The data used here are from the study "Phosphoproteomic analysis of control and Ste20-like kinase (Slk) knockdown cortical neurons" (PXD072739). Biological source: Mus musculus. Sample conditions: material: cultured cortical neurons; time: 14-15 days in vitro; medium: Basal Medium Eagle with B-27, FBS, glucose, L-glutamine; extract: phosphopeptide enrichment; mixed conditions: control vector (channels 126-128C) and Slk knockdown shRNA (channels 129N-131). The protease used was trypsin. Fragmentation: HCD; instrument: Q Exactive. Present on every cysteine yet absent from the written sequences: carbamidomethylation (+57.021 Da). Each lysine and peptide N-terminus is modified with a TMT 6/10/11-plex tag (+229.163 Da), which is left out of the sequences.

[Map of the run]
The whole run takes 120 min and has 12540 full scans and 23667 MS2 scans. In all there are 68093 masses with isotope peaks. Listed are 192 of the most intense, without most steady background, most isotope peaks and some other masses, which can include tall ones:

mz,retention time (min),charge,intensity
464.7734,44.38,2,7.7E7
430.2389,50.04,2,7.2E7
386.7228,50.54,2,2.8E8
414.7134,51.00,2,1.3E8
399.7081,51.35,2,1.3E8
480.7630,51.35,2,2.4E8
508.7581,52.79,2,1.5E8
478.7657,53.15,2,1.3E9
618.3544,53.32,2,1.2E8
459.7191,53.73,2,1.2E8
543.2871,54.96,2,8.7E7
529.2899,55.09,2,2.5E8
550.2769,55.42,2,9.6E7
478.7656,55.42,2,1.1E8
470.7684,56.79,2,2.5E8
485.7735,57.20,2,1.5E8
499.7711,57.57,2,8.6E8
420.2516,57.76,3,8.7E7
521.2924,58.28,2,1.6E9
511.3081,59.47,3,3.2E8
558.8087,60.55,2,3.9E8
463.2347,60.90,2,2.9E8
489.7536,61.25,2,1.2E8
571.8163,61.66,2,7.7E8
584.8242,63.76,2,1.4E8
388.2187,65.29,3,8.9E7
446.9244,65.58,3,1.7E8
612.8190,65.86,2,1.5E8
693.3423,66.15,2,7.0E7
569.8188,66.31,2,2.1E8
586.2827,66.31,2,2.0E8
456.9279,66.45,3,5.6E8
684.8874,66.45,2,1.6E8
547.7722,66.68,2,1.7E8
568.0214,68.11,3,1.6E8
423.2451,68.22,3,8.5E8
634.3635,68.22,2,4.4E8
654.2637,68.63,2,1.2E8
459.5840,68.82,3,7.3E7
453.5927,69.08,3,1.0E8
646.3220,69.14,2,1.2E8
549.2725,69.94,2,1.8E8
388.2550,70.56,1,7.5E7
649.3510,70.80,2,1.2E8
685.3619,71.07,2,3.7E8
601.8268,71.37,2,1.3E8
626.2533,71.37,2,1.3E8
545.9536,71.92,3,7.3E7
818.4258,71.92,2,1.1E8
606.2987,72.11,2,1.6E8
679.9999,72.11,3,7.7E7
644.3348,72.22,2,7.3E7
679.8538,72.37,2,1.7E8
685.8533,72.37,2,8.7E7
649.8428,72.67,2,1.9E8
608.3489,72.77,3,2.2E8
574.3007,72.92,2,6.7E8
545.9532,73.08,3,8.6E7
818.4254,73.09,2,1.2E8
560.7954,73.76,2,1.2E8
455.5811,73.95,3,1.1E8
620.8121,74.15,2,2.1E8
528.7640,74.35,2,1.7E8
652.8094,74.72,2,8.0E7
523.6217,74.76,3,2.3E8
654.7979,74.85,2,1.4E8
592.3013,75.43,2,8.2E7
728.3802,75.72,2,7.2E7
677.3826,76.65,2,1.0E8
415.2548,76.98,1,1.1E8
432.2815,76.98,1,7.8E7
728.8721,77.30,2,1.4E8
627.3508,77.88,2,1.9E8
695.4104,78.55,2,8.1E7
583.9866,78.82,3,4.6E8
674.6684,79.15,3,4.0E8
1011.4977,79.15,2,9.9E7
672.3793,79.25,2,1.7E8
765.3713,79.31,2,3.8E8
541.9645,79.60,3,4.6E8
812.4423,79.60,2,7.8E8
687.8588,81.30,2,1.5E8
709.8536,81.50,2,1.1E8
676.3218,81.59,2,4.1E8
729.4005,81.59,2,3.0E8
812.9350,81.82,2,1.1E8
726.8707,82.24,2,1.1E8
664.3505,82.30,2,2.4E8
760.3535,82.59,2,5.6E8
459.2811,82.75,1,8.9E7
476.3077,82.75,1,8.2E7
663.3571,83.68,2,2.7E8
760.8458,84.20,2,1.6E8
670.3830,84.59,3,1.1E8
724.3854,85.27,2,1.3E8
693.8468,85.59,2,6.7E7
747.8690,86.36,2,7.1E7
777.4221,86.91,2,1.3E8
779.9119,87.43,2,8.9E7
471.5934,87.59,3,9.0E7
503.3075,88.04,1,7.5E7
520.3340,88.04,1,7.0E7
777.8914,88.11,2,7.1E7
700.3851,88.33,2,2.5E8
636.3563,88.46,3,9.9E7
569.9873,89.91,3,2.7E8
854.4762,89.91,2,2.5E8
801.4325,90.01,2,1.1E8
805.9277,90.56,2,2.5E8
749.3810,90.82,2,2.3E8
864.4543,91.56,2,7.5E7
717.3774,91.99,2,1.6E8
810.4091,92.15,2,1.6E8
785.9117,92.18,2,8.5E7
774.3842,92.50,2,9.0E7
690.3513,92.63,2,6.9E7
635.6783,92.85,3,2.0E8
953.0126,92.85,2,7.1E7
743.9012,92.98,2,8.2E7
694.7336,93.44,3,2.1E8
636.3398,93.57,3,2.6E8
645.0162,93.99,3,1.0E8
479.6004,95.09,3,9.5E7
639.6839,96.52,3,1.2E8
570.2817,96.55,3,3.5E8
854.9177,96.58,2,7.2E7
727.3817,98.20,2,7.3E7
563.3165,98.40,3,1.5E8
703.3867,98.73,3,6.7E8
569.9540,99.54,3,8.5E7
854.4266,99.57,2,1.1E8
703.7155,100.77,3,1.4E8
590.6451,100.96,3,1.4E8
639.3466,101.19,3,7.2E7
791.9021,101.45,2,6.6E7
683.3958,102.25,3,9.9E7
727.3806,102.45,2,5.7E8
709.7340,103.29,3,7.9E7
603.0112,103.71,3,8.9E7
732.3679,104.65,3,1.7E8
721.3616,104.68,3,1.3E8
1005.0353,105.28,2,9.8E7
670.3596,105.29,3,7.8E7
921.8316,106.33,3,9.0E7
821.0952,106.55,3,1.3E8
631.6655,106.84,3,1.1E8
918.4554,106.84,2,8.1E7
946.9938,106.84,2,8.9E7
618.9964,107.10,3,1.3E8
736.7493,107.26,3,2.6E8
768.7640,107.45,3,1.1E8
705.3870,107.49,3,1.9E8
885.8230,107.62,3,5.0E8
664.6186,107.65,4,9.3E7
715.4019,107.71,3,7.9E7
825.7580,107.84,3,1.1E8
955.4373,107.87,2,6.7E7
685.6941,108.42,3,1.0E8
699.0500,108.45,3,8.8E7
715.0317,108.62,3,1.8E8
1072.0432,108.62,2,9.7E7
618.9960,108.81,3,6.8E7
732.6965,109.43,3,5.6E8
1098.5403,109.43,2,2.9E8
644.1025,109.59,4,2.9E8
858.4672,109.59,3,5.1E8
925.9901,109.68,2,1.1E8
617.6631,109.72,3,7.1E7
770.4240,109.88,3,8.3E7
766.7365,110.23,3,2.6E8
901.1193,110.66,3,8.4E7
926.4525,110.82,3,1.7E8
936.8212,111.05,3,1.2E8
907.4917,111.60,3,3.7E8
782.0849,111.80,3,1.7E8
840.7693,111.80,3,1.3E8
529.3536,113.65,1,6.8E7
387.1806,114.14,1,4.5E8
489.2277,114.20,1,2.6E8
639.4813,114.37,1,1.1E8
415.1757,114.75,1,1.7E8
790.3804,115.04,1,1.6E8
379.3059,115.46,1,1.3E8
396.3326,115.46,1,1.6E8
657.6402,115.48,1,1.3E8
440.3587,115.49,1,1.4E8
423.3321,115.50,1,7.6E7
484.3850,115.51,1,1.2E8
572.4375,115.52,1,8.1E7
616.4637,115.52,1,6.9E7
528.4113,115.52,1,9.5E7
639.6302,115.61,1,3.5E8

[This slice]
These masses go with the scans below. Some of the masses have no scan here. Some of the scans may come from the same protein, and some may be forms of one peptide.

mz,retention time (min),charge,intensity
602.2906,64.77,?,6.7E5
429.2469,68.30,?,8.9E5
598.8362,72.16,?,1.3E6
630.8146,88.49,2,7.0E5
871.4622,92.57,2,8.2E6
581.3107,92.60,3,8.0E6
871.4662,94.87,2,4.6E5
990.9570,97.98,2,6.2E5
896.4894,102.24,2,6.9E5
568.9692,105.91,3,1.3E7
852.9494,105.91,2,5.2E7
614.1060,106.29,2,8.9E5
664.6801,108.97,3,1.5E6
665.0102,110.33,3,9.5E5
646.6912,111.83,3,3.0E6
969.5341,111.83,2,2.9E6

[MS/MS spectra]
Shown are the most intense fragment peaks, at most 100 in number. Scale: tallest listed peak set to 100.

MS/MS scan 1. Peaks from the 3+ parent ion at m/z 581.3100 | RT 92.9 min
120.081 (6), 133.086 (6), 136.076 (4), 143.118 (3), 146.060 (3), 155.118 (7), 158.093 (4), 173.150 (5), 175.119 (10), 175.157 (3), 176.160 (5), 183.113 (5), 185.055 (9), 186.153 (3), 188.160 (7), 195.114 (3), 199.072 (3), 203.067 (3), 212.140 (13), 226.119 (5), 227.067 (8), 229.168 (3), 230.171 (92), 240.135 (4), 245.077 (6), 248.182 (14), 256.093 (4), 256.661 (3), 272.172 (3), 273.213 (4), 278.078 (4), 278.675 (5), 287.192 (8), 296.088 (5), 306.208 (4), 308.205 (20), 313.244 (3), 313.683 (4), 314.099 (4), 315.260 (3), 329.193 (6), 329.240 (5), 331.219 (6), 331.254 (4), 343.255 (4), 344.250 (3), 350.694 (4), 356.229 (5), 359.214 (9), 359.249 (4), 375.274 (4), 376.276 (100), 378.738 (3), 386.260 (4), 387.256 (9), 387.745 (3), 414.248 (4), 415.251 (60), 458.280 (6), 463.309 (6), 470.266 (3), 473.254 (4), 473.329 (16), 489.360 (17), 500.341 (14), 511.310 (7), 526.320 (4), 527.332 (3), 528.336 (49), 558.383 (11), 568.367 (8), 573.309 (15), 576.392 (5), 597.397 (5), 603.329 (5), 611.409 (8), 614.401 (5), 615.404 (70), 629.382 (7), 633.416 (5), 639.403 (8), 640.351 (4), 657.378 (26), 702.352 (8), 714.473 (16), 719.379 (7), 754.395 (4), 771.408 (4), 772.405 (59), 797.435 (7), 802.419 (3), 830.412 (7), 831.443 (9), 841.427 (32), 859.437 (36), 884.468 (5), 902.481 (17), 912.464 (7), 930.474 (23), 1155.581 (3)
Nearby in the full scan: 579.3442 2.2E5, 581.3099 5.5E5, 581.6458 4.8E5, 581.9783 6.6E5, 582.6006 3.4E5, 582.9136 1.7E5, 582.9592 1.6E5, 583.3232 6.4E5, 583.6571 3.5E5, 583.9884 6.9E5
Call: GQLEDSAVGS(ph)LK [almost certain]
Source protein: Sorting nexin-16 (Snx16, Q8C080)
Fragment annotation:
185.055: internal DS-H2O
203.067: internal DS
227.067: internal ED-H2O
230.171: intact tag
245.077: internal ED
287.192: b1
308.205: y4-H3PO4 2+
359.249: y1-NH3
376.276: y1
387.256: a2
415.251: b2
489.360: y2
500.341: a3
511.310: b3-NH3
528.336: b3
558.383: y3-H3PO4
615.404: y4-H3PO4
629.382: a4
640.351: b4-NH3
657.378: b4
714.473: y5-H3PO4
754.395: b5-H2O
772.405: b5
831.443: a6
841.427: b6-H2O
859.437: b6
902.481: a7
912.464: b7-H2O
930.474: b7
1155.581: b10-H3PO4

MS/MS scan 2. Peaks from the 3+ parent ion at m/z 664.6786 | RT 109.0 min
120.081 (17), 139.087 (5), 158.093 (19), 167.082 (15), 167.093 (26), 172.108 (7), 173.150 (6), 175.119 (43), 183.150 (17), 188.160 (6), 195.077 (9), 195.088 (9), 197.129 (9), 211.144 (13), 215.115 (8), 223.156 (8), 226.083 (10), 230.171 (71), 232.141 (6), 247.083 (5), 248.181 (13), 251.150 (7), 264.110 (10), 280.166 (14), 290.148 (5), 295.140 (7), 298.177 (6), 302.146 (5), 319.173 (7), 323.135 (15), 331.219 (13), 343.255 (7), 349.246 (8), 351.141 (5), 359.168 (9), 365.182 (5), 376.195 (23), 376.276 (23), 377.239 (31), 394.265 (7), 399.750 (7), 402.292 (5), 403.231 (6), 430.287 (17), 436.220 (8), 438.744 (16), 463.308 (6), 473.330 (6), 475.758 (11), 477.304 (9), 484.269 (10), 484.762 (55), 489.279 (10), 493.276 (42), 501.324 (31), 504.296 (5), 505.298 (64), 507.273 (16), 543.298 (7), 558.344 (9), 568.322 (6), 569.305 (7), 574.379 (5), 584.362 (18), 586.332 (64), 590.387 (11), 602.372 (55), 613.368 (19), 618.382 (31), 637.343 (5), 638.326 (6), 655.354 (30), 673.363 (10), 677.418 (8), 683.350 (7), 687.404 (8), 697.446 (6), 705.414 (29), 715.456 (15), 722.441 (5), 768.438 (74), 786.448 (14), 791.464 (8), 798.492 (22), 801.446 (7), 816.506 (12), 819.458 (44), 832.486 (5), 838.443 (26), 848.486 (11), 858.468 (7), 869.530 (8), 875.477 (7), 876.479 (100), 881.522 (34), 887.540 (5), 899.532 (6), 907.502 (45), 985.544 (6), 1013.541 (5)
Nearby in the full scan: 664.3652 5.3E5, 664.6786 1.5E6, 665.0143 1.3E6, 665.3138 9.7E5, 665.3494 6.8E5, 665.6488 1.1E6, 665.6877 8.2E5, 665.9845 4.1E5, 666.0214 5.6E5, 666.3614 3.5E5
Call: FQLSNGHLLS(ph)PLGSGR [highly likely]
Source protein: Netrin receptor UNC5A (Unc5a, Q8K1S4)
Fragment annotation:
120.081: F immonium
158.093: y1-NH3
167.093: internal GH-CO
175.119: y1
183.150: internal PL-CO
195.088: internal GH
211.144: internal PL
215.115: y2-NH3
223.156: internal HL-CO
230.171: intact tag
232.141: y2
251.150: internal HL
302.146: y3-NH3
319.173: y3
349.246: a1
359.168: y4-NH3
376.195: y4
377.239: b1
477.304: a2
489.279: y5
505.298: b2
507.273: b7 2+
568.322: y6-H2O
569.305: y6-NH3
586.332: y6
590.387: a3
618.382: b3
655.354: y7-H3PO4
677.418: a4
687.404: b4-H2O
705.414: b4
768.438: y8-H3PO4
791.464: a5
801.446: b5-H2O
819.458: b5
848.486: a6
858.468: b6-H2O
876.479: b6
881.522: y9-H3PO4
985.544: a7
1013.541: b7

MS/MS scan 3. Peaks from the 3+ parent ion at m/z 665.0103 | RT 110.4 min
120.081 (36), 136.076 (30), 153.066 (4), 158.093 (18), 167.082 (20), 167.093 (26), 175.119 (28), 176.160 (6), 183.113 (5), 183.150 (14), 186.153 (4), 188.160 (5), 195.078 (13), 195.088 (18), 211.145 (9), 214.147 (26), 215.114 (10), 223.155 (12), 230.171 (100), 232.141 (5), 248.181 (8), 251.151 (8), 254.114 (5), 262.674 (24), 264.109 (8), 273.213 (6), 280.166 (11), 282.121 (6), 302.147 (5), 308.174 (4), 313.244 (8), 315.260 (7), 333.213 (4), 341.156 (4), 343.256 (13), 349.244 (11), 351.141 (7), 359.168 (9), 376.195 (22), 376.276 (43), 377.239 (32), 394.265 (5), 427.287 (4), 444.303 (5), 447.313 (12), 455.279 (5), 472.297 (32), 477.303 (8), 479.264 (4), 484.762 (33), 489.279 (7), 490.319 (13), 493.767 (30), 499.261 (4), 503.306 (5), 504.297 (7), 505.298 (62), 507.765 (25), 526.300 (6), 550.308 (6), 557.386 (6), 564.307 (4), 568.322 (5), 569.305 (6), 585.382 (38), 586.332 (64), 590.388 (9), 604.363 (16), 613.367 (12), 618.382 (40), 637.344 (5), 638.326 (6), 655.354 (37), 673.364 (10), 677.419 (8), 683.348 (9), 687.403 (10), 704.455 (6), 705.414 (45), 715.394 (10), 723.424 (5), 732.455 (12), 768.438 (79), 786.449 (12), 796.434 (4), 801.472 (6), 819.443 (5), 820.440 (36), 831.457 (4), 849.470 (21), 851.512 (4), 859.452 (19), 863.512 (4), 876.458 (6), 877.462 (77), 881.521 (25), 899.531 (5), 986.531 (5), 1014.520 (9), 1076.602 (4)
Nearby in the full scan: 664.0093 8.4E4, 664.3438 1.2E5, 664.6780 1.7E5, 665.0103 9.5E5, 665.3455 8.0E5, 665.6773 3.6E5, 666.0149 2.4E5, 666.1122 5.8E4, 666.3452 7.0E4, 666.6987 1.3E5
Call: FQLS(ph)N(deam)GHLLSPLGSGR [about even]; or FQLSNGHLLS(ph)PLGSGR with an M+1 precursor [about even]
Source protein: Netrin receptor UNC5A (Unc5a, Q8K1S4)
Fragment annotation (top candidate):
120.081: F immonium
158.093: y1-NH3
175.119: y1
215.114: y2-NH3
230.171: intact tag
232.141: y2
302.147: y3-NH3
308.174: internal GHL
349.244: a1
359.168: y4-NH3
376.195: y4
377.239: b1
477.303: a2
489.279: y5
505.298: b2
568.322: y6-H2O
569.305: y6-NH3
586.332: y6
590.388: a3
618.382: b3
655.354: y7-H2O
673.364: y7
687.403: b4-H3PO4
768.438: y8-H2O
786.449: y8
859.452: b6-H3PO4
881.521: y9-H2O
899.531: y9

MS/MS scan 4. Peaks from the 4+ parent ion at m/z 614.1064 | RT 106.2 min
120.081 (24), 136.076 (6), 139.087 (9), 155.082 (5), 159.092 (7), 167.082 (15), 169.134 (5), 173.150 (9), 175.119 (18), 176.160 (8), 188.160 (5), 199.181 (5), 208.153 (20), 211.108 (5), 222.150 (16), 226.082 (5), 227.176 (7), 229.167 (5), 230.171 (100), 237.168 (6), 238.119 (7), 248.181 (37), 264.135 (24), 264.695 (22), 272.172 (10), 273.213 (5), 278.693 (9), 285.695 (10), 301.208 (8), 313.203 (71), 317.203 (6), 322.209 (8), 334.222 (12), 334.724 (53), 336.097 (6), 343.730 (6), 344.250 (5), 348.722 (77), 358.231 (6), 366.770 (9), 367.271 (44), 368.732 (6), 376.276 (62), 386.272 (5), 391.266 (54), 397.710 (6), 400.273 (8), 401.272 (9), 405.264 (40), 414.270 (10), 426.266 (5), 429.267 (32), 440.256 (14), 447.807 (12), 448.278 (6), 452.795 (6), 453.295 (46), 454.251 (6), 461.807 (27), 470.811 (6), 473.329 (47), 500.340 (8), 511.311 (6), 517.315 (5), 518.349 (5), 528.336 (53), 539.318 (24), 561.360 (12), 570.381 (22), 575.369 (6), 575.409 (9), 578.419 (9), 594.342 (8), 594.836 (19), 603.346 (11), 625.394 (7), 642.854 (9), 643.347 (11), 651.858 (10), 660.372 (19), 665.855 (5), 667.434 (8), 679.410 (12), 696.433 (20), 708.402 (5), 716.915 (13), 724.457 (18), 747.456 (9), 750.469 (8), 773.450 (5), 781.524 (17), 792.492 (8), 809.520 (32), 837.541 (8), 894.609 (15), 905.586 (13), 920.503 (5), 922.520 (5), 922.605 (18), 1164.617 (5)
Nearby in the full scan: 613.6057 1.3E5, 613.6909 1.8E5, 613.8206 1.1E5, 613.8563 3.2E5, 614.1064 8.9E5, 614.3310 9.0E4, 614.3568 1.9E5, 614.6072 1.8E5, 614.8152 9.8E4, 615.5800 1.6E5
Call: RGIS(ph)ALLLNQGN(deam)GDKK with an M+1 precursor [highly likely]
Source protein: Sodium/calcium exchanger 2 (Slc8a2, Q8K596)
Fragment annotation:
222.150: b2 2+
230.171: intact tag
278.693: b3 2+
313.203: b4-H3PO4 2+
348.722: b5-H3PO4 2+
367.271: y2 2+
376.276: y1
386.272: b1
397.710: b5 2+
405.264: b6-H3PO4 2+
426.266: b2-NH3
453.295: y4 2+
454.251: b6 2+
461.807: b7-H3PO4 2+
518.349: b8-H3PO4 2+
539.318: y6 2+
575.369: b9-H3PO4 2+
594.342: y7-H2O 2+
594.836: y7-NH3 2+
603.346: y7 2+
625.394: b4-H3PO4
651.858: y8-NH3 2+
660.372: y8 2+
696.433: b5-H3PO4
708.402: y9-NH3 2+
716.915: y9 2+
773.450: y10 2+
809.520: b6-H3PO4
905.586: y4
922.605: b7-H3PO4

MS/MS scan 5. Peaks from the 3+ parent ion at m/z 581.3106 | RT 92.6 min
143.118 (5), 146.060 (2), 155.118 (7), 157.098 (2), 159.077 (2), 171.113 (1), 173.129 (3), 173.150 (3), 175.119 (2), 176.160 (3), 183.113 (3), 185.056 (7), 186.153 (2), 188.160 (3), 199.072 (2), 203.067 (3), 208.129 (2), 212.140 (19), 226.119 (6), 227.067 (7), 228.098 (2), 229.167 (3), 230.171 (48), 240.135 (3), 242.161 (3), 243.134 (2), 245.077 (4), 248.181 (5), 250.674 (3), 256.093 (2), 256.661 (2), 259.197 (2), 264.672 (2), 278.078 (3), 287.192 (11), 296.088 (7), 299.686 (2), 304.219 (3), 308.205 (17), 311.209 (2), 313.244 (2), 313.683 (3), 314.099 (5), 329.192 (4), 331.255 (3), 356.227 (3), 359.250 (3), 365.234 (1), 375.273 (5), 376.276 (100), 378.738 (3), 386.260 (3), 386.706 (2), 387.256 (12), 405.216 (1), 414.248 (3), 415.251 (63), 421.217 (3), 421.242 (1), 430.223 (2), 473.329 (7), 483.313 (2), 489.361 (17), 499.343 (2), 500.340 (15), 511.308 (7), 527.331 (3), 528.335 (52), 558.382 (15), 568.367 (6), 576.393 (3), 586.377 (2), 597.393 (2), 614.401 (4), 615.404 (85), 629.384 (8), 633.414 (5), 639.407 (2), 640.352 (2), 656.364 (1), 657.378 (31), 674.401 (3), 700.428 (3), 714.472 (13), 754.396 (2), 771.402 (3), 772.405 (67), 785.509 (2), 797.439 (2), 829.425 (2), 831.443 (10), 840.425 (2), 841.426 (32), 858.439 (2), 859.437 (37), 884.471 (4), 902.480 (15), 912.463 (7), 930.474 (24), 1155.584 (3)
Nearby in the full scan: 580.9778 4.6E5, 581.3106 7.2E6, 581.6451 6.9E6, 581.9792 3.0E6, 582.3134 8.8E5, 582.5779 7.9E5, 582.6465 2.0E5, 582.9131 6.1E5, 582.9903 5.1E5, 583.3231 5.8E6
The same precursor as scan 1 and at about the same time. The peaks in common include scan 1's b2, b3, b4, b5, b6, b7, y1 and y2.
Call: GQLEDSAVGS(ph)LK [almost certain]
Source protein: Sorting nexin-16 (Snx16, Q8C080)
Fragment annotation:
143.118: internal AV-CO
157.098: internal VG
159.077: internal SA
171.113: internal AV
185.056: internal DS-H2O
203.067: internal DS
227.067: internal ED-H2O
230.171: intact tag
243.134: internal LE
245.077: internal ED
259.197: a1
287.192: b1
308.205: y4-H3PO4 2+
359.250: y1-NH3
376.276: y1
387.256: a2
415.251: b2
489.361: y2
500.340: a3
511.308: b3-NH3
528.335: b3
558.382: y3-H3PO4
615.404: y4-H3PO4
629.384: a4
640.352: b4-NH3
656.364: y3
657.378: b4
714.472: y5-H3PO4
754.396: b5-H2O
772.405: b5
785.509: y6-H3PO4
831.443: a6
841.426: b6-H2O
859.437: b6
902.480: a7
912.463: b7-H2O
930.474: b7
1155.584: b10-H3PO4

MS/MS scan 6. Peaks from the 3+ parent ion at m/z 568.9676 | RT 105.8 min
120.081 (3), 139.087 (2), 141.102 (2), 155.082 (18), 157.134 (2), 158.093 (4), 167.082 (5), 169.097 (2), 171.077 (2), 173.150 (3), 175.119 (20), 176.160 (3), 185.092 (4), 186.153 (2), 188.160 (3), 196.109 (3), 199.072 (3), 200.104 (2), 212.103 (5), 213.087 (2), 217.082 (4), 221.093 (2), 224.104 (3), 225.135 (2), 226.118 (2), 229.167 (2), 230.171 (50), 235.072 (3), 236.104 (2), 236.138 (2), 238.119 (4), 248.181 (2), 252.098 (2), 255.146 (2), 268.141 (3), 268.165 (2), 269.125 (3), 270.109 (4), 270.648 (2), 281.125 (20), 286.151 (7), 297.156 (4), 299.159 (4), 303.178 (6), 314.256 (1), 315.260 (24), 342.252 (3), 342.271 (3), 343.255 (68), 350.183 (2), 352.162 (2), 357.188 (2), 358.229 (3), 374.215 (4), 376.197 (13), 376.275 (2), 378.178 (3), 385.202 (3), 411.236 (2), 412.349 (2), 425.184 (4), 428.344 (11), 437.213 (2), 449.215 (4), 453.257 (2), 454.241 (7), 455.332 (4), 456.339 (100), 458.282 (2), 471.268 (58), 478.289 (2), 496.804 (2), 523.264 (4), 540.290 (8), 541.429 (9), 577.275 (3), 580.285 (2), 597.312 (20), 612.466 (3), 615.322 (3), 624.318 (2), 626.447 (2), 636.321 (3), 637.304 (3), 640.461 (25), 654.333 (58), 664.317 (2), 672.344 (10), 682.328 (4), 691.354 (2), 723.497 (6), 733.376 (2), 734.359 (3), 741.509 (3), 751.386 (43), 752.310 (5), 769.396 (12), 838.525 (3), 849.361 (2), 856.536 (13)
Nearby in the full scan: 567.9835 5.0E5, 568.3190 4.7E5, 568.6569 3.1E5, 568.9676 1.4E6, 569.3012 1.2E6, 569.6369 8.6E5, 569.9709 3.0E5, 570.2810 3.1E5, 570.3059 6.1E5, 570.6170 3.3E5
Call: LLLATDPGGS(ph)PAQR [almost certain]
Source protein: Alpha-tubulin N-acetyltransferase 1 (Atat1, Q8K341)
Fragment annotation:
141.102: internal PA-CO
155.082: internal PG
158.093: y1-NH3
169.097: internal PA
175.119: y1
185.092: internal DP-CO
199.072: internal TD-H2O
200.104: internal AQ
212.103: internal PGG
213.087: internal DP
217.082: internal TD
230.171: intact tag
236.138: y4 2+
270.109: internal DPG
270.648: y5-H3PO4 2+
286.151: y2-NH3
297.156: internal PAQ
299.159: y6-H3PO4 2+
303.178: y2
315.260: a1
343.255: b1
357.188: y3-NH3
374.215: y3
376.197: y8-H3PO4 2+
425.184: y8 2+
428.344: a2
453.257: y4-H2O
454.241: y4-NH3
456.339: b2
471.268: y4
540.290: y5-H3PO4
541.429: a3
597.312: y6-H3PO4
612.466: a4
640.461: b4
654.333: y7-H3PO4
723.497: b5-H2O
741.509: b5
751.386: y8-H3PO4
752.310: y7
838.525: b6-H2O
849.361: y8
856.536: b6

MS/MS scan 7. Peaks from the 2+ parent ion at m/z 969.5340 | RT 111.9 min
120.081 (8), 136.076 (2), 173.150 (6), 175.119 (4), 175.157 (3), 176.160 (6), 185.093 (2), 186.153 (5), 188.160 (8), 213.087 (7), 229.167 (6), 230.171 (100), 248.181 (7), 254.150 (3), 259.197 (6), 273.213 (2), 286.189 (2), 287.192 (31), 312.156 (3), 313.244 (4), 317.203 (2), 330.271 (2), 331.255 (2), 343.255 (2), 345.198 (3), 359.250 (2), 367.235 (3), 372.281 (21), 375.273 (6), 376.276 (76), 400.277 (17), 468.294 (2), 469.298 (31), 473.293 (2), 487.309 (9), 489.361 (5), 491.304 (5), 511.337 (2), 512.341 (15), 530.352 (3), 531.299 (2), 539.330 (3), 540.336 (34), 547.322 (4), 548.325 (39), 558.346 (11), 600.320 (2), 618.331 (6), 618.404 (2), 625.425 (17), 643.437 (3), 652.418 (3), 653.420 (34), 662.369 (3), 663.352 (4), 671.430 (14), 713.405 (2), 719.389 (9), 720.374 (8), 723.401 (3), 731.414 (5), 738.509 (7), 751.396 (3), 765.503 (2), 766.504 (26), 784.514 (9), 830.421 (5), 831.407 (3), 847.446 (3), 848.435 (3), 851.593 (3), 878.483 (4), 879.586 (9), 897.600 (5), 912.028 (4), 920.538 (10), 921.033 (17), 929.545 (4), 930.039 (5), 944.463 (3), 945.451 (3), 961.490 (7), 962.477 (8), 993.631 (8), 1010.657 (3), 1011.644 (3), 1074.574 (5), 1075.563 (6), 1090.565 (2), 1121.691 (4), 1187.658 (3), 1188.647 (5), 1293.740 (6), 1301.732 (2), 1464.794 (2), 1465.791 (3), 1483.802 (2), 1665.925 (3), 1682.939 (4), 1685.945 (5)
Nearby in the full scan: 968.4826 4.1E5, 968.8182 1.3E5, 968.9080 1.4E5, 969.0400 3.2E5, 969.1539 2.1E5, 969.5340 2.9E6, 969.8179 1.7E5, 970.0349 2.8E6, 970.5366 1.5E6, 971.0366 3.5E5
Call: GIS(ph)ALLLNQGNGDK [almost certain]
Source protein: Sodium/calcium exchanger 2 (Slc8a2, Q8K596)
Fragment annotation:
230.171: intact tag
259.197: a1
287.192: b1
359.250: y1-NH3
372.281: a2
376.276: y1
400.277: b2
469.298: b3-H3PO4
473.293: y2-H2O
491.304: y2
531.299: y3-NH3
540.336: b4-H3PO4
548.325: y3
653.420: b5-H3PO4
662.369: y4
719.389: y5
723.401: a5
751.396: b5
766.504: b6-H3PO4
830.421: y6-NH3
847.446: y6
879.586: b7-H3PO4
920.538: precursor-H3PO4 2+
921.033: precursor-H3PO4 2+ M+1
944.463: y7-NH3
961.490: y7
993.631: b8-H3PO4
1074.574: y8
1121.691: b9-H3PO4
1187.658: y9
1464.794: b13-H3PO4
1465.791: b13-H3PO4 M+1

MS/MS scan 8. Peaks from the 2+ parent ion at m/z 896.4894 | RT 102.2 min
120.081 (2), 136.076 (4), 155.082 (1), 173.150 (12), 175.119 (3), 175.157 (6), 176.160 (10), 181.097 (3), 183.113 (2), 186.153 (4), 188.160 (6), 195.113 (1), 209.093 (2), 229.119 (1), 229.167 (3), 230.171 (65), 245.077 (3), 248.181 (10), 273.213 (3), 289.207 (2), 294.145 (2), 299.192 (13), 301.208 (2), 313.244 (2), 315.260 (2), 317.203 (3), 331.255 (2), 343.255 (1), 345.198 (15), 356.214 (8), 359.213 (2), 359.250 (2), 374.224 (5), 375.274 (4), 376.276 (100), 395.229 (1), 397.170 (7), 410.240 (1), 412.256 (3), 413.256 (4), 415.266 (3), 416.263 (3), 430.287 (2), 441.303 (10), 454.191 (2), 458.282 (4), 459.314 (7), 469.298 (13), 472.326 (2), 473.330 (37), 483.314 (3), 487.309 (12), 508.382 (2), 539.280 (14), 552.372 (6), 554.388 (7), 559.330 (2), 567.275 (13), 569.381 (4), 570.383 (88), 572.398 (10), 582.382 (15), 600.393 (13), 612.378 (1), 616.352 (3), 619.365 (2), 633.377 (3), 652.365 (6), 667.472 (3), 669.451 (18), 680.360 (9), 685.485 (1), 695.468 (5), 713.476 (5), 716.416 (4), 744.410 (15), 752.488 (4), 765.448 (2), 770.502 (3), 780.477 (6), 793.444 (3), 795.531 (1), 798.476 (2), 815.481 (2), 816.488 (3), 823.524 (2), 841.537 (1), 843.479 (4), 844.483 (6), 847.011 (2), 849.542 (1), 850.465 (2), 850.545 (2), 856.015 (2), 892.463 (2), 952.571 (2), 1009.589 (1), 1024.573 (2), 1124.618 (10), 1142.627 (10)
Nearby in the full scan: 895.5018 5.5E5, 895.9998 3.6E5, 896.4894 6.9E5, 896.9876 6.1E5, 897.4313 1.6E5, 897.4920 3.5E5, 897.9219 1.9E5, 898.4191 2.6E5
Call: S(ph)GIIIGAEGDPPK [almost certain]
Source protein: Sodium/calcium exchanger 2 (Slc8a2, Q8K596)
Fragment annotation:
195.113: internal PP
230.171: intact tag
356.214: b2-H3PO4
359.250: y1-NH3
376.276: y1
397.170: b1
454.191: b2
469.298: b3-H3PO4
473.330: y2
539.280: a3
552.372: y3-H2O
567.275: b3
570.383: y3
582.382: b4-H3PO4
652.365: a4
680.360: b4
695.468: b5-H3PO4
752.488: b6-H3PO4
765.448: a5
793.444: b5
823.524: b7-H3PO4
850.465: b6
952.571: b8-H3PO4
1009.589: b9-H3PO4
1124.618: b10-H3PO4

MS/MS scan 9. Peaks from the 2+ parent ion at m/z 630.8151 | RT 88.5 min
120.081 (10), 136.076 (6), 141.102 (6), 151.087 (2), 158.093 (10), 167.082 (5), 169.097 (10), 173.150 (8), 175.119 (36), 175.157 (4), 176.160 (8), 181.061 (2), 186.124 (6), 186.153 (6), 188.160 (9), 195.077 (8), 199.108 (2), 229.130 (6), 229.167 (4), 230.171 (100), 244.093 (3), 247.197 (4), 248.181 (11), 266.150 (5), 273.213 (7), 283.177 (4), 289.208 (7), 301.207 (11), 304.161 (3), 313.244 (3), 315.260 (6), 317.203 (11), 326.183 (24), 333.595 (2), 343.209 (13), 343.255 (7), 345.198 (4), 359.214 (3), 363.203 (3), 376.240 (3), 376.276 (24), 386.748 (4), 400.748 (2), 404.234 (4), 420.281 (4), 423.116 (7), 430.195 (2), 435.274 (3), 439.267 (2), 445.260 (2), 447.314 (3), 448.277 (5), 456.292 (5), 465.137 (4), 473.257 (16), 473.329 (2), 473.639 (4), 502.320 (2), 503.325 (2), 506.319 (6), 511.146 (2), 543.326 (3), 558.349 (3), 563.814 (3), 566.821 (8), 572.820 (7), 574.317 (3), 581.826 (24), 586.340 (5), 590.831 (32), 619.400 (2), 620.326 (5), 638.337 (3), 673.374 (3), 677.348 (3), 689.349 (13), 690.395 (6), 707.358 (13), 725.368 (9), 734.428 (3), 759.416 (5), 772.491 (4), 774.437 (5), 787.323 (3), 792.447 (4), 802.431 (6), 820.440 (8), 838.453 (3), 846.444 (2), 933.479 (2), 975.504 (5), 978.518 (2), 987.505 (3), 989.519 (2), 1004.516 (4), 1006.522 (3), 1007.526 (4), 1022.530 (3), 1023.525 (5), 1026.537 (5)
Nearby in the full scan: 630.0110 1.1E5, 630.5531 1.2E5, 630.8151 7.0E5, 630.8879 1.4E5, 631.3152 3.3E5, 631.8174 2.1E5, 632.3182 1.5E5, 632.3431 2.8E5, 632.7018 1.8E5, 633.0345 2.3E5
Call: SSS(ph)FSLPAR [almost certain]
Source protein: Protein FAM53B (Fam53b, Q8BGR5)
Fragment annotation:
120.081: F immonium
158.093: y1-NH3
175.119: y1
229.130: y2-NH3
230.171: intact tag
289.208: a1
317.203: b1
326.183: y3-NH3
343.209: y3
376.240: a2
404.234: b2
439.267: y4-NH3
456.292: y4
473.257: b3-H3PO4
543.326: y5
581.826: precursor-H3PO4 2+
620.326: b4-H3PO4
673.374: y6-NH3
690.395: y6
707.358: b5-H3PO4
759.416: y7-H3PO4
787.323: b5-H2O
820.440: b6-H3PO4
846.444: y8-H3PO4

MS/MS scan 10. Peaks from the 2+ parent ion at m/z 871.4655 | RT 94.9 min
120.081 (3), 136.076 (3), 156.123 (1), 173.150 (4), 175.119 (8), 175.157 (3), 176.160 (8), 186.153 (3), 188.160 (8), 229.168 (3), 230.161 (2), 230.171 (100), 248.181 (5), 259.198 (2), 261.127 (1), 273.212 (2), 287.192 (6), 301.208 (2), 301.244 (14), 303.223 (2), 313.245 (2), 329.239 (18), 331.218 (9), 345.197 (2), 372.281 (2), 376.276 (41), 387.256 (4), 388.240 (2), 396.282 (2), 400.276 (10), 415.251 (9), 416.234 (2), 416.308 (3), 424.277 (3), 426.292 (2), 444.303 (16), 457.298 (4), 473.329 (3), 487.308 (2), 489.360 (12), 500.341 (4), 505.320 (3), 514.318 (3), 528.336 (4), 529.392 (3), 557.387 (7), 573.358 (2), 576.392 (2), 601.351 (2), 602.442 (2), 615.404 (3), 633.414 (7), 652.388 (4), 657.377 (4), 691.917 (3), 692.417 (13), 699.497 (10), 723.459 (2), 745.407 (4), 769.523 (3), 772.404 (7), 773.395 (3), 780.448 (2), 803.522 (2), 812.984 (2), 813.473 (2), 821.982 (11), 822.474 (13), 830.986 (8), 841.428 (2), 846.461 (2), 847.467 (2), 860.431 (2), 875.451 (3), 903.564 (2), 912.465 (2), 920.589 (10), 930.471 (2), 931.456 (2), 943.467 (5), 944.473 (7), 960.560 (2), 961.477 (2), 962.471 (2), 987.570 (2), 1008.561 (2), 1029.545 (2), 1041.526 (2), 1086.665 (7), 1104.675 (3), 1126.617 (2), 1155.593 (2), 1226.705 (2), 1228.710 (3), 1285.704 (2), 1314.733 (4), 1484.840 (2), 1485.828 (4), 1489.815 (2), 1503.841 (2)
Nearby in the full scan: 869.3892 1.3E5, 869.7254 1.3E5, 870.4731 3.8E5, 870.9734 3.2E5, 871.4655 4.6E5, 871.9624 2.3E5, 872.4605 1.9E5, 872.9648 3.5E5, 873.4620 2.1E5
Same neutral mass as scan 5, at another charge, but 2 min later. A modification may sit on another residue here, which would move the fragments between the two sites. Recurring here: that scan's b1, b2, b3, b4, b5, y1 and y2.
Call: GQLEDS(ph)AVGSLK [almost certain]
Source protein: Sorting nexin-16 (Snx16, Q8C080)
Fragment annotation:
230.171: intact tag
259.198: a1
287.192: b1
376.276: y1
387.256: a2
415.251: b2
489.360: y2
500.341: a3
528.336: b3
576.392: y3
615.404: y4-H2O
633.414: y4
657.377: b4
772.404: b5
803.522: y6
822.474: precursor-H3PO4 2+
841.428: b6-H3PO4
912.465: b7-H3PO4
987.570: y8-H3PO4
1155.593: b10-H3PO4

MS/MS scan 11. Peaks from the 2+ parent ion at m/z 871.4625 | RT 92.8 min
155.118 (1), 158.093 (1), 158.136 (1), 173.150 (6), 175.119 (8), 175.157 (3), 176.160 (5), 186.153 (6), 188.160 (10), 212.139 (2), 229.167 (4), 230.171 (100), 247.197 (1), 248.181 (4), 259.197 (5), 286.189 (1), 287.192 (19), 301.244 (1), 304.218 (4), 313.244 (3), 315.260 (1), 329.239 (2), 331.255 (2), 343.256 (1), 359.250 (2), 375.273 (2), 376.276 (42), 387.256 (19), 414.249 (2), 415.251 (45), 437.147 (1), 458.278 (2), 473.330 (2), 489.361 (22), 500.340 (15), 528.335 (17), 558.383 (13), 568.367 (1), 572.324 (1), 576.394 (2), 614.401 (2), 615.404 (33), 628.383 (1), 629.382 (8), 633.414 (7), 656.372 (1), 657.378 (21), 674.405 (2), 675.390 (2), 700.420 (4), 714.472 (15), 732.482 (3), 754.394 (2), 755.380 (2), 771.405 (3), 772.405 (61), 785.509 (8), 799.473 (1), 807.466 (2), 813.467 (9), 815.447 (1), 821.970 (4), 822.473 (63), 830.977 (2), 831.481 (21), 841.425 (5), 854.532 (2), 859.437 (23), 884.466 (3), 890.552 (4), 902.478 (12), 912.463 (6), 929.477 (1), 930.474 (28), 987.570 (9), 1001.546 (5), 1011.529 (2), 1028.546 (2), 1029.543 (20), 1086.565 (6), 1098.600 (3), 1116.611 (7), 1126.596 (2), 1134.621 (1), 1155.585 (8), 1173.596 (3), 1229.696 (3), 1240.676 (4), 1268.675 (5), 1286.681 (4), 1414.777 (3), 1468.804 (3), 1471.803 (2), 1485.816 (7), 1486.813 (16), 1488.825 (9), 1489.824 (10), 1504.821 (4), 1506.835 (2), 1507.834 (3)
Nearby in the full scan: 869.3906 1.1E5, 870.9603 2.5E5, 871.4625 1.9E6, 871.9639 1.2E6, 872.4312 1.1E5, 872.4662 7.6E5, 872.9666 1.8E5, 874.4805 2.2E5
The same neutral mass as scan 5, in a different charge state and at about the same time. Shared peaks include scan 5's b2, b3, b4, b5, b6, b7, y1 and y2.
Call: GQLEDSAVGS(ph)LK [almost certain]
Source protein: Sorting nexin-16 (Snx16, Q8C080)
Fragment annotation:
230.171: intact tag
259.197: a1
287.192: b1
359.250: y1-NH3
376.276: y1
387.256: a2
415.251: b2
489.361: y2
500.340: a3
528.335: b3
558.383: y3-H3PO4
615.404: y4-H3PO4
629.382: a4
657.378: b4
714.472: y5-H3PO4
754.394: b5-H2O
755.380: b5-NH3
772.405: b5
785.509: y6-H3PO4
822.473: precursor-H3PO4 2+
841.425: b6-H2O
859.437: b6
902.478: a7
912.463: b7-H2O
930.474: b7
987.570: y8-H3PO4
1001.546: a8
1011.529: b8-H2O
1029.543: b8
1086.565: b9
1116.611: y9-H3PO4
1155.585: b10-H3PO4
1229.696: y10-H3PO4
1268.675: b11-H3PO4

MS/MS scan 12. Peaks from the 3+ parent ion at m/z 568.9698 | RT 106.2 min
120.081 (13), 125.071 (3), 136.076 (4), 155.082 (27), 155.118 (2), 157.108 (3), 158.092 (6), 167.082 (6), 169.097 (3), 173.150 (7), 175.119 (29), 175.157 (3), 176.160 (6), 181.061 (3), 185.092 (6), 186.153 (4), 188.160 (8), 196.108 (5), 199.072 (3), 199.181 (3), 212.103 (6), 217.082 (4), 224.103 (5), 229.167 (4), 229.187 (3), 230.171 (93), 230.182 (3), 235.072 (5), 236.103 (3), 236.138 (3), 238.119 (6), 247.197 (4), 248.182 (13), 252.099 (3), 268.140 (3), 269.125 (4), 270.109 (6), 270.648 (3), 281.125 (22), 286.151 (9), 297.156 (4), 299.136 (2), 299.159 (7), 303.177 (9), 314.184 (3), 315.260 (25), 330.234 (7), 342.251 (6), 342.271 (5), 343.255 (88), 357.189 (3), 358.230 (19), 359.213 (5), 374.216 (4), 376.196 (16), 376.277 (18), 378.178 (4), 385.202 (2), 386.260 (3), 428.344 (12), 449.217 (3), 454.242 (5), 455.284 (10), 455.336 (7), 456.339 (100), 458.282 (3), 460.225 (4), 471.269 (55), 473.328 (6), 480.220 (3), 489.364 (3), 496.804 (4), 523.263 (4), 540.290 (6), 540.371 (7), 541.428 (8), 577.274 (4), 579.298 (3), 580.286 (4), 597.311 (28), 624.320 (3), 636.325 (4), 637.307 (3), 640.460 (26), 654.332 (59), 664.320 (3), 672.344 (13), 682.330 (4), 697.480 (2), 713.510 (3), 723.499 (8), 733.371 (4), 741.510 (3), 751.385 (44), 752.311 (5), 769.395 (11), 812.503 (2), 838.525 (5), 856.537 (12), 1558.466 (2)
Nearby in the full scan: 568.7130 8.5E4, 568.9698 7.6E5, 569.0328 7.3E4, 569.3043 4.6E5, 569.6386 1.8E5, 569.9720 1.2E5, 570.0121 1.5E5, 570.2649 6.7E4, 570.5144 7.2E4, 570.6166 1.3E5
Same precursor as scan 6 and at about the same time. The peaks in common include that scan's b5, b6, y1, y2, y3, y4, y4 2+ and y7.
Call: LLLATDPGGS(ph)PAQR [almost certain]
Source protein: Alpha-tubulin N-acetyltransferase 1 (Atat1, Q8K341)
Fragment annotation:
155.082: internal PG
157.108: y1-H2O
158.092: y1-NH3
169.097: internal PA
175.119: y1
199.072: internal TD-H2O
212.103: internal PGG
217.082: internal TD
230.171: intact tag
236.138: y4 2+
270.109: internal DPG
270.648: y5-H3PO4 2+
286.151: y2-NH3
297.156: internal PAQ
299.159: y6-H3PO4 2+
303.177: y2
315.260: a1
343.255: b1
357.189: y3-NH3
374.216: y3
376.196: y8-H3PO4 2+
428.344: a2
454.242: y4-NH3
456.339: b2
471.269: y4
540.290: y5-H3PO4
541.428: a3
597.311: y6-H3PO4
640.460: b4
654.332: y7-H3PO4
713.510: a5
723.499: b5-H2O
741.510: b5
751.385: y8-H3PO4
752.311: y7
838.525: b6-H2O
856.537: b6

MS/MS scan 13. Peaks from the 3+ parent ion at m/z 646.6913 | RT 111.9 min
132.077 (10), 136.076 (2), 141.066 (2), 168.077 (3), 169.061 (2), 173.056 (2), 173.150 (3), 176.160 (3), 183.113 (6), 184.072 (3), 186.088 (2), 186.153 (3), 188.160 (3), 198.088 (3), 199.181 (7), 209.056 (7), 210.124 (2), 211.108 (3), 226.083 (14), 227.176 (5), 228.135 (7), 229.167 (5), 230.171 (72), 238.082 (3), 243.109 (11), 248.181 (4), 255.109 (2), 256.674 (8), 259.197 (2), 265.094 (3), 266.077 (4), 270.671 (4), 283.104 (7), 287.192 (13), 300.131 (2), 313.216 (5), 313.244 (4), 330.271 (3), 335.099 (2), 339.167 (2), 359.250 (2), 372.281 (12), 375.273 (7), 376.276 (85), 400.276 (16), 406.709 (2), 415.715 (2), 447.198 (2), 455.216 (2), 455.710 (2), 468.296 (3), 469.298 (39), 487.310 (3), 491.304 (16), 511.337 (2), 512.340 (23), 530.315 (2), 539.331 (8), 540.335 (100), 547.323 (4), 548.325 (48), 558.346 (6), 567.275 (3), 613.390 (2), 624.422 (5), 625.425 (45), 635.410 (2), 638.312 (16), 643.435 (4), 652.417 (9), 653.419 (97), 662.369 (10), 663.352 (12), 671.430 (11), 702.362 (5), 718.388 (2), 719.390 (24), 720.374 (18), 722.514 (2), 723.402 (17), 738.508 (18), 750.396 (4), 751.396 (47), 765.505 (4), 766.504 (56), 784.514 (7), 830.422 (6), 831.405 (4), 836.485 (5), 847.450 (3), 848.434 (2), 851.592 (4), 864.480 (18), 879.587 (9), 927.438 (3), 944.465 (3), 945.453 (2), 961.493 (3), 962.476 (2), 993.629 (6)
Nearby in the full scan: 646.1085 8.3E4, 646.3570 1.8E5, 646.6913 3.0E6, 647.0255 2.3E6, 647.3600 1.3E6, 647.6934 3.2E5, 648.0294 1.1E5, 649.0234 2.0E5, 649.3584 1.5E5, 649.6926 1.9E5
The same neutral mass as scan 7, in a different charge state and at about the same time. Recurring here: scan 7's b5, y1, y2, y3, y4, y5, y6 and y7.
Call: GIS(ph)ALLLNQGNGDK [almost certain]
Source protein: Sodium/calcium exchanger 2 (Slc8a2, Q8K596)
Fragment annotation:
173.056: internal GD
186.088: internal QG
199.181: internal LL-CO
227.176: internal LL
228.135: internal LN
230.171: intact tag
243.109: internal NQ
259.197: a1
287.192: b1
300.131: internal NQG
359.250: y1-NH3
372.281: a2
376.276: y1
400.276: b2
415.715: y6-NH3 2+
469.298: b3-H3PO4
491.304: y2
530.315: y3-H2O
540.335: b4-H3PO4
548.325: y3
567.275: b3
638.312: b4
653.419: b5-H3PO4
662.369: y4
702.362: y5-NH3
719.390: y5
723.402: a5
751.396: b5
766.504: b6-H3PO4
830.422: y6-NH3
836.485: a6
847.450: y6
864.480: b6
879.587: b7-H3PO4
944.465: y7-NH3
961.493: y7
993.629: b8-H3PO4

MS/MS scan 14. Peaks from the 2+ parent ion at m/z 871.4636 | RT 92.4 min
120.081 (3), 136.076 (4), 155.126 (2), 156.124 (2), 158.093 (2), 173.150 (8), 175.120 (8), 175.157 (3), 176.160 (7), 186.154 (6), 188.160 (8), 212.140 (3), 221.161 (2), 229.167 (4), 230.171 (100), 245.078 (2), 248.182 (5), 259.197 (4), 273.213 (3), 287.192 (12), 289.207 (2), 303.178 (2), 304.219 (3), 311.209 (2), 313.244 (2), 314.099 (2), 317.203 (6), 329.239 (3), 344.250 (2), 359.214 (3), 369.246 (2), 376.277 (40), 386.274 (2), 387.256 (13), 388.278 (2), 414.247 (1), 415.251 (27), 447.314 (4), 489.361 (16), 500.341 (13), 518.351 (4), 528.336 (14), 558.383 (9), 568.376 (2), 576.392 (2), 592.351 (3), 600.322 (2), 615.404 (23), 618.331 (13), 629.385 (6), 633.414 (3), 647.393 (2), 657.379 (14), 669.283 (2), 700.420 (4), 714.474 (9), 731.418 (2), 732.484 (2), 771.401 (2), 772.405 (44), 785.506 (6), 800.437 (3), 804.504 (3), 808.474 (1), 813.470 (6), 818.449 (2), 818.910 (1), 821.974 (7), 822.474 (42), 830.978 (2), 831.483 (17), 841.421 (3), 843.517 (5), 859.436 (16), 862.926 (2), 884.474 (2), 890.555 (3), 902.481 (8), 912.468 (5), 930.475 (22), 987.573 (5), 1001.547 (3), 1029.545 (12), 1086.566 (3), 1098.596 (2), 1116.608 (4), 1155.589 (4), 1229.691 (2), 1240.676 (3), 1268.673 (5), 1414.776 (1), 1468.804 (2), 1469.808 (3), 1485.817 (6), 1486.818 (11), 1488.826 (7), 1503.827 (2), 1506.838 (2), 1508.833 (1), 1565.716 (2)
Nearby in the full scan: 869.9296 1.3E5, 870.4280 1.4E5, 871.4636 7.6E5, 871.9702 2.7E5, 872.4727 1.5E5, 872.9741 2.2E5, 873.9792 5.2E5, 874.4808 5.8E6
The same precursor as scan 11 and at about the same time. Shared peaks include that scan's b4, b5, b6, b7, b8, b9, y1 and y2.
Call: GQLEDSAVGS(ph)LK [almost certain]
Source protein: Sorting nexin-16 (Snx16, Q8C080)
Fragment annotation:
230.171: intact tag
245.078: internal ED
259.197: a1
287.192: b1
376.277: y1
387.256: a2
415.251: b2
489.361: y2
500.341: a3
528.336: b3
558.383: y3-H3PO4
615.404: y4-H3PO4
629.385: a4
657.379: b4
714.474: y5-H3PO4
772.405: b5
785.506: y6-H3PO4
822.474: precursor-H3PO4 2+
841.421: b6-H2O
859.436: b6
902.481: a7
912.468: b7-H2O
930.475: b7
987.573: y8-H3PO4
1001.547: a8
1029.545: b8
1086.566: b9
1116.608: y9-H3PO4
1155.589: b10-H3PO4
1229.691: y10-H3PO4
1268.673: b11-H3PO4

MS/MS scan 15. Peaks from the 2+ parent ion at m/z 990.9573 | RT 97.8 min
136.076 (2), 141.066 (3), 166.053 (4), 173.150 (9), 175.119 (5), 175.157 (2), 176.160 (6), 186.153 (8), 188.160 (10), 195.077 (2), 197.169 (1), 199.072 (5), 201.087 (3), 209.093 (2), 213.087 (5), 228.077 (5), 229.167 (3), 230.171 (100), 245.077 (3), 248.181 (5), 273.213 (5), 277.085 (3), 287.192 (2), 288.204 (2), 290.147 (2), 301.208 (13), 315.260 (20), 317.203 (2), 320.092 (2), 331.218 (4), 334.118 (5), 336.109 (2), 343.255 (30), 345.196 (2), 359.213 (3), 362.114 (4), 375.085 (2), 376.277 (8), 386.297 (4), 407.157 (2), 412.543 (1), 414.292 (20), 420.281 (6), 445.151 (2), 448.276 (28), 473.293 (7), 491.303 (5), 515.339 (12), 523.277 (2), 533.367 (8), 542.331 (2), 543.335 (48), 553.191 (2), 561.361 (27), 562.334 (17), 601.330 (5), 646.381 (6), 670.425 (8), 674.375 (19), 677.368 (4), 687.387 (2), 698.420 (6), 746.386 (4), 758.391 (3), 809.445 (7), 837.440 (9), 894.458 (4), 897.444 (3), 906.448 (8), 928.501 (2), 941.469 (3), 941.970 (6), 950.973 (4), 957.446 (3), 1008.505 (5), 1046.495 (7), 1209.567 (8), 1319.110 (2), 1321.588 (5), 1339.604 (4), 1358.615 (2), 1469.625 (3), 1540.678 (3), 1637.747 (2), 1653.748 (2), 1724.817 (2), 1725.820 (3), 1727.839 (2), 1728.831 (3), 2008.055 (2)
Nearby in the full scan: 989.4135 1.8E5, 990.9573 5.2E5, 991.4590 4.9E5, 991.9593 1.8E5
Call: LAEMYGGGES(ph)DKDA [almost certain]
Source protein: Cadherin-10 (Cdh10, P70408)
Fragment annotation:
136.076: Y immonium
230.171: intact tag
315.260: a1
343.255: b1
386.297: a2
414.292: b2
515.339: a3
543.335: b3
646.381: a4
674.375: b4
677.368: y4
746.386: y5-H3PO4
809.445: a5
837.440: b5
894.458: b6
897.444: b13-H3PO4 2+
941.970: precursor-H3PO4 2+
1008.505: b8
1046.495: y9-H3PO4
1209.567: y10-H3PO4
1321.588: b11-H3PO4
1540.678: y13-H3PO4

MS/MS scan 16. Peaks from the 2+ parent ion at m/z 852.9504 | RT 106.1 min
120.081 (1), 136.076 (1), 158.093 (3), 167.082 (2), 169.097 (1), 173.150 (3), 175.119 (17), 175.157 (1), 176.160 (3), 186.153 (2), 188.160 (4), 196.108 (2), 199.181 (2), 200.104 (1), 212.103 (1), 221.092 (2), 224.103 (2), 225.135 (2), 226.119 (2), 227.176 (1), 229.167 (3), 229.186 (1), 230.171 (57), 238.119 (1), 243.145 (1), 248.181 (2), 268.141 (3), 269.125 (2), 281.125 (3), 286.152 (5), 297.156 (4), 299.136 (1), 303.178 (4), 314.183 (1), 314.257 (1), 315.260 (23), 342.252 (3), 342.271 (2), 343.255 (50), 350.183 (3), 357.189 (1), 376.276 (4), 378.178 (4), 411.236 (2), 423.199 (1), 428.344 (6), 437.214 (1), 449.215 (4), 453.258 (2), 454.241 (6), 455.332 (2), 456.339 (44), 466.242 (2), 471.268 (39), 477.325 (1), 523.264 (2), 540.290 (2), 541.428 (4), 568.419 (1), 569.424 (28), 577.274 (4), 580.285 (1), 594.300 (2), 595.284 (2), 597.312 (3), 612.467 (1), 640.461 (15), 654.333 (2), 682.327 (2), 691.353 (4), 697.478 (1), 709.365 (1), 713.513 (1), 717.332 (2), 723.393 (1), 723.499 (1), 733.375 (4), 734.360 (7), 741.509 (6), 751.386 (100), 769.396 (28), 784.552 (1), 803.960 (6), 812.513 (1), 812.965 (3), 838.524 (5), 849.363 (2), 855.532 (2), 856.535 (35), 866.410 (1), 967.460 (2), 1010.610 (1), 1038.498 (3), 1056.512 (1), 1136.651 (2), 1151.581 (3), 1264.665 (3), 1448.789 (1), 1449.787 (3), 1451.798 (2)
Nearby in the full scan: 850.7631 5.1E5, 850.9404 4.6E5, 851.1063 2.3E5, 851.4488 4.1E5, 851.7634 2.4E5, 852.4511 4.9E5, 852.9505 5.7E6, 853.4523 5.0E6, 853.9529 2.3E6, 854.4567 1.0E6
The same neutral mass as scan 12, at another charge and at about the same time. The peaks in common include that scan's b1, b2, b4, b5, b6, y1, y2 and y4.
Call: LLLATDPGGS(ph)PAQR [almost certain]
Source protein: Alpha-tubulin N-acetyltransferase 1 (Atat1, Q8K341)
Fragment annotation:
158.093: y1-NH3
169.097: internal PA
175.119: y1
199.181: internal LL-CO
200.104: internal AQ
212.103: internal PGG
227.176: internal LL
230.171: intact tag
286.152: y2-NH3
297.156: internal PAQ
303.178: y2
315.260: a1
343.255: b1
357.189: y3-NH3
428.344: a2
453.258: y4-H2O
454.241: y4-NH3
456.339: b2
471.268: y4
540.290: y5-H3PO4
541.428: a3
569.424: b3
597.312: y6-H3PO4
612.467: a4
640.461: b4
654.333: y7-H3PO4
713.513: a5
723.499: b5-H2O
741.509: b5
751.386: y8-H3PO4
803.960: precursor-H3PO4 2+
838.524: b6-H2O
849.363: y8
856.535: b6
866.410: y9-H3PO4
967.460: y10-H3PO4
1010.610: b8
1038.498: y11-H3PO4
1136.651: b10-H3PO4
1151.581: y12-H3PO4
1264.665: y13-H3PO4

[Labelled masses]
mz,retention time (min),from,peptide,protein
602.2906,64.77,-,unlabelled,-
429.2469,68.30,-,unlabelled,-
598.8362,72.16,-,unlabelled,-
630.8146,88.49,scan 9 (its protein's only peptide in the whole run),SSS(ph)FSLPAR,Fam53b (rests on one peptide)
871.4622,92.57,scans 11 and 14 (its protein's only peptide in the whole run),GQLEDSAVGS(ph)LK,Snx16 (rests on one peptide)
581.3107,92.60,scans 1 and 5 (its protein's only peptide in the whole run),GQLEDSAVGS(ph)LK,Snx16 (rests on one peptide)
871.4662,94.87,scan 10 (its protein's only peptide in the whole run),GQLEDS(ph)AVGSLK,Snx16 (rests on one peptide)
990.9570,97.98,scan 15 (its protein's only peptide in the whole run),LAEMYGGGES(ph)DKDA,Cdh10 (rests on one peptide)
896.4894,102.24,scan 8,S(ph)GIIIGAEGDPPK,Slc8a2
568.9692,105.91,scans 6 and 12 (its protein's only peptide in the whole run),LLLATDPGGS(ph)PAQR,Atat1 (rests on one peptide)
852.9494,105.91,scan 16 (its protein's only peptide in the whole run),LLLATDPGGS(ph)PAQR,Atat1 (rests on one peptide)
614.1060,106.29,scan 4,RGIS(ph)ALLLNQGN(deam)GDKK with an M+1 precursor,Slc8a2
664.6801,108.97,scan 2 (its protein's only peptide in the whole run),FQLSNGHLLS(ph)PLGSGR,Unc5a (rests on one peptide)
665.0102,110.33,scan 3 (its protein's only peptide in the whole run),FQLS(ph)N(deam)GHLLSPLGSGR (modification uncertain),Unc5a (rests on one peptide)
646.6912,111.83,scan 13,GIS(ph)ALLLNQGNGDK,Slc8a2
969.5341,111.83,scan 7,GIS(ph)ALLLNQGNGDK,Slc8a2

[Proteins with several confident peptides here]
- Scans 4, 7, 8 and 13: 3 peptides of Sodium/calcium exchanger 2 (Slc8a2, Q8K596). These scans cover residues 266-278 and 619-634 of its 921 residues.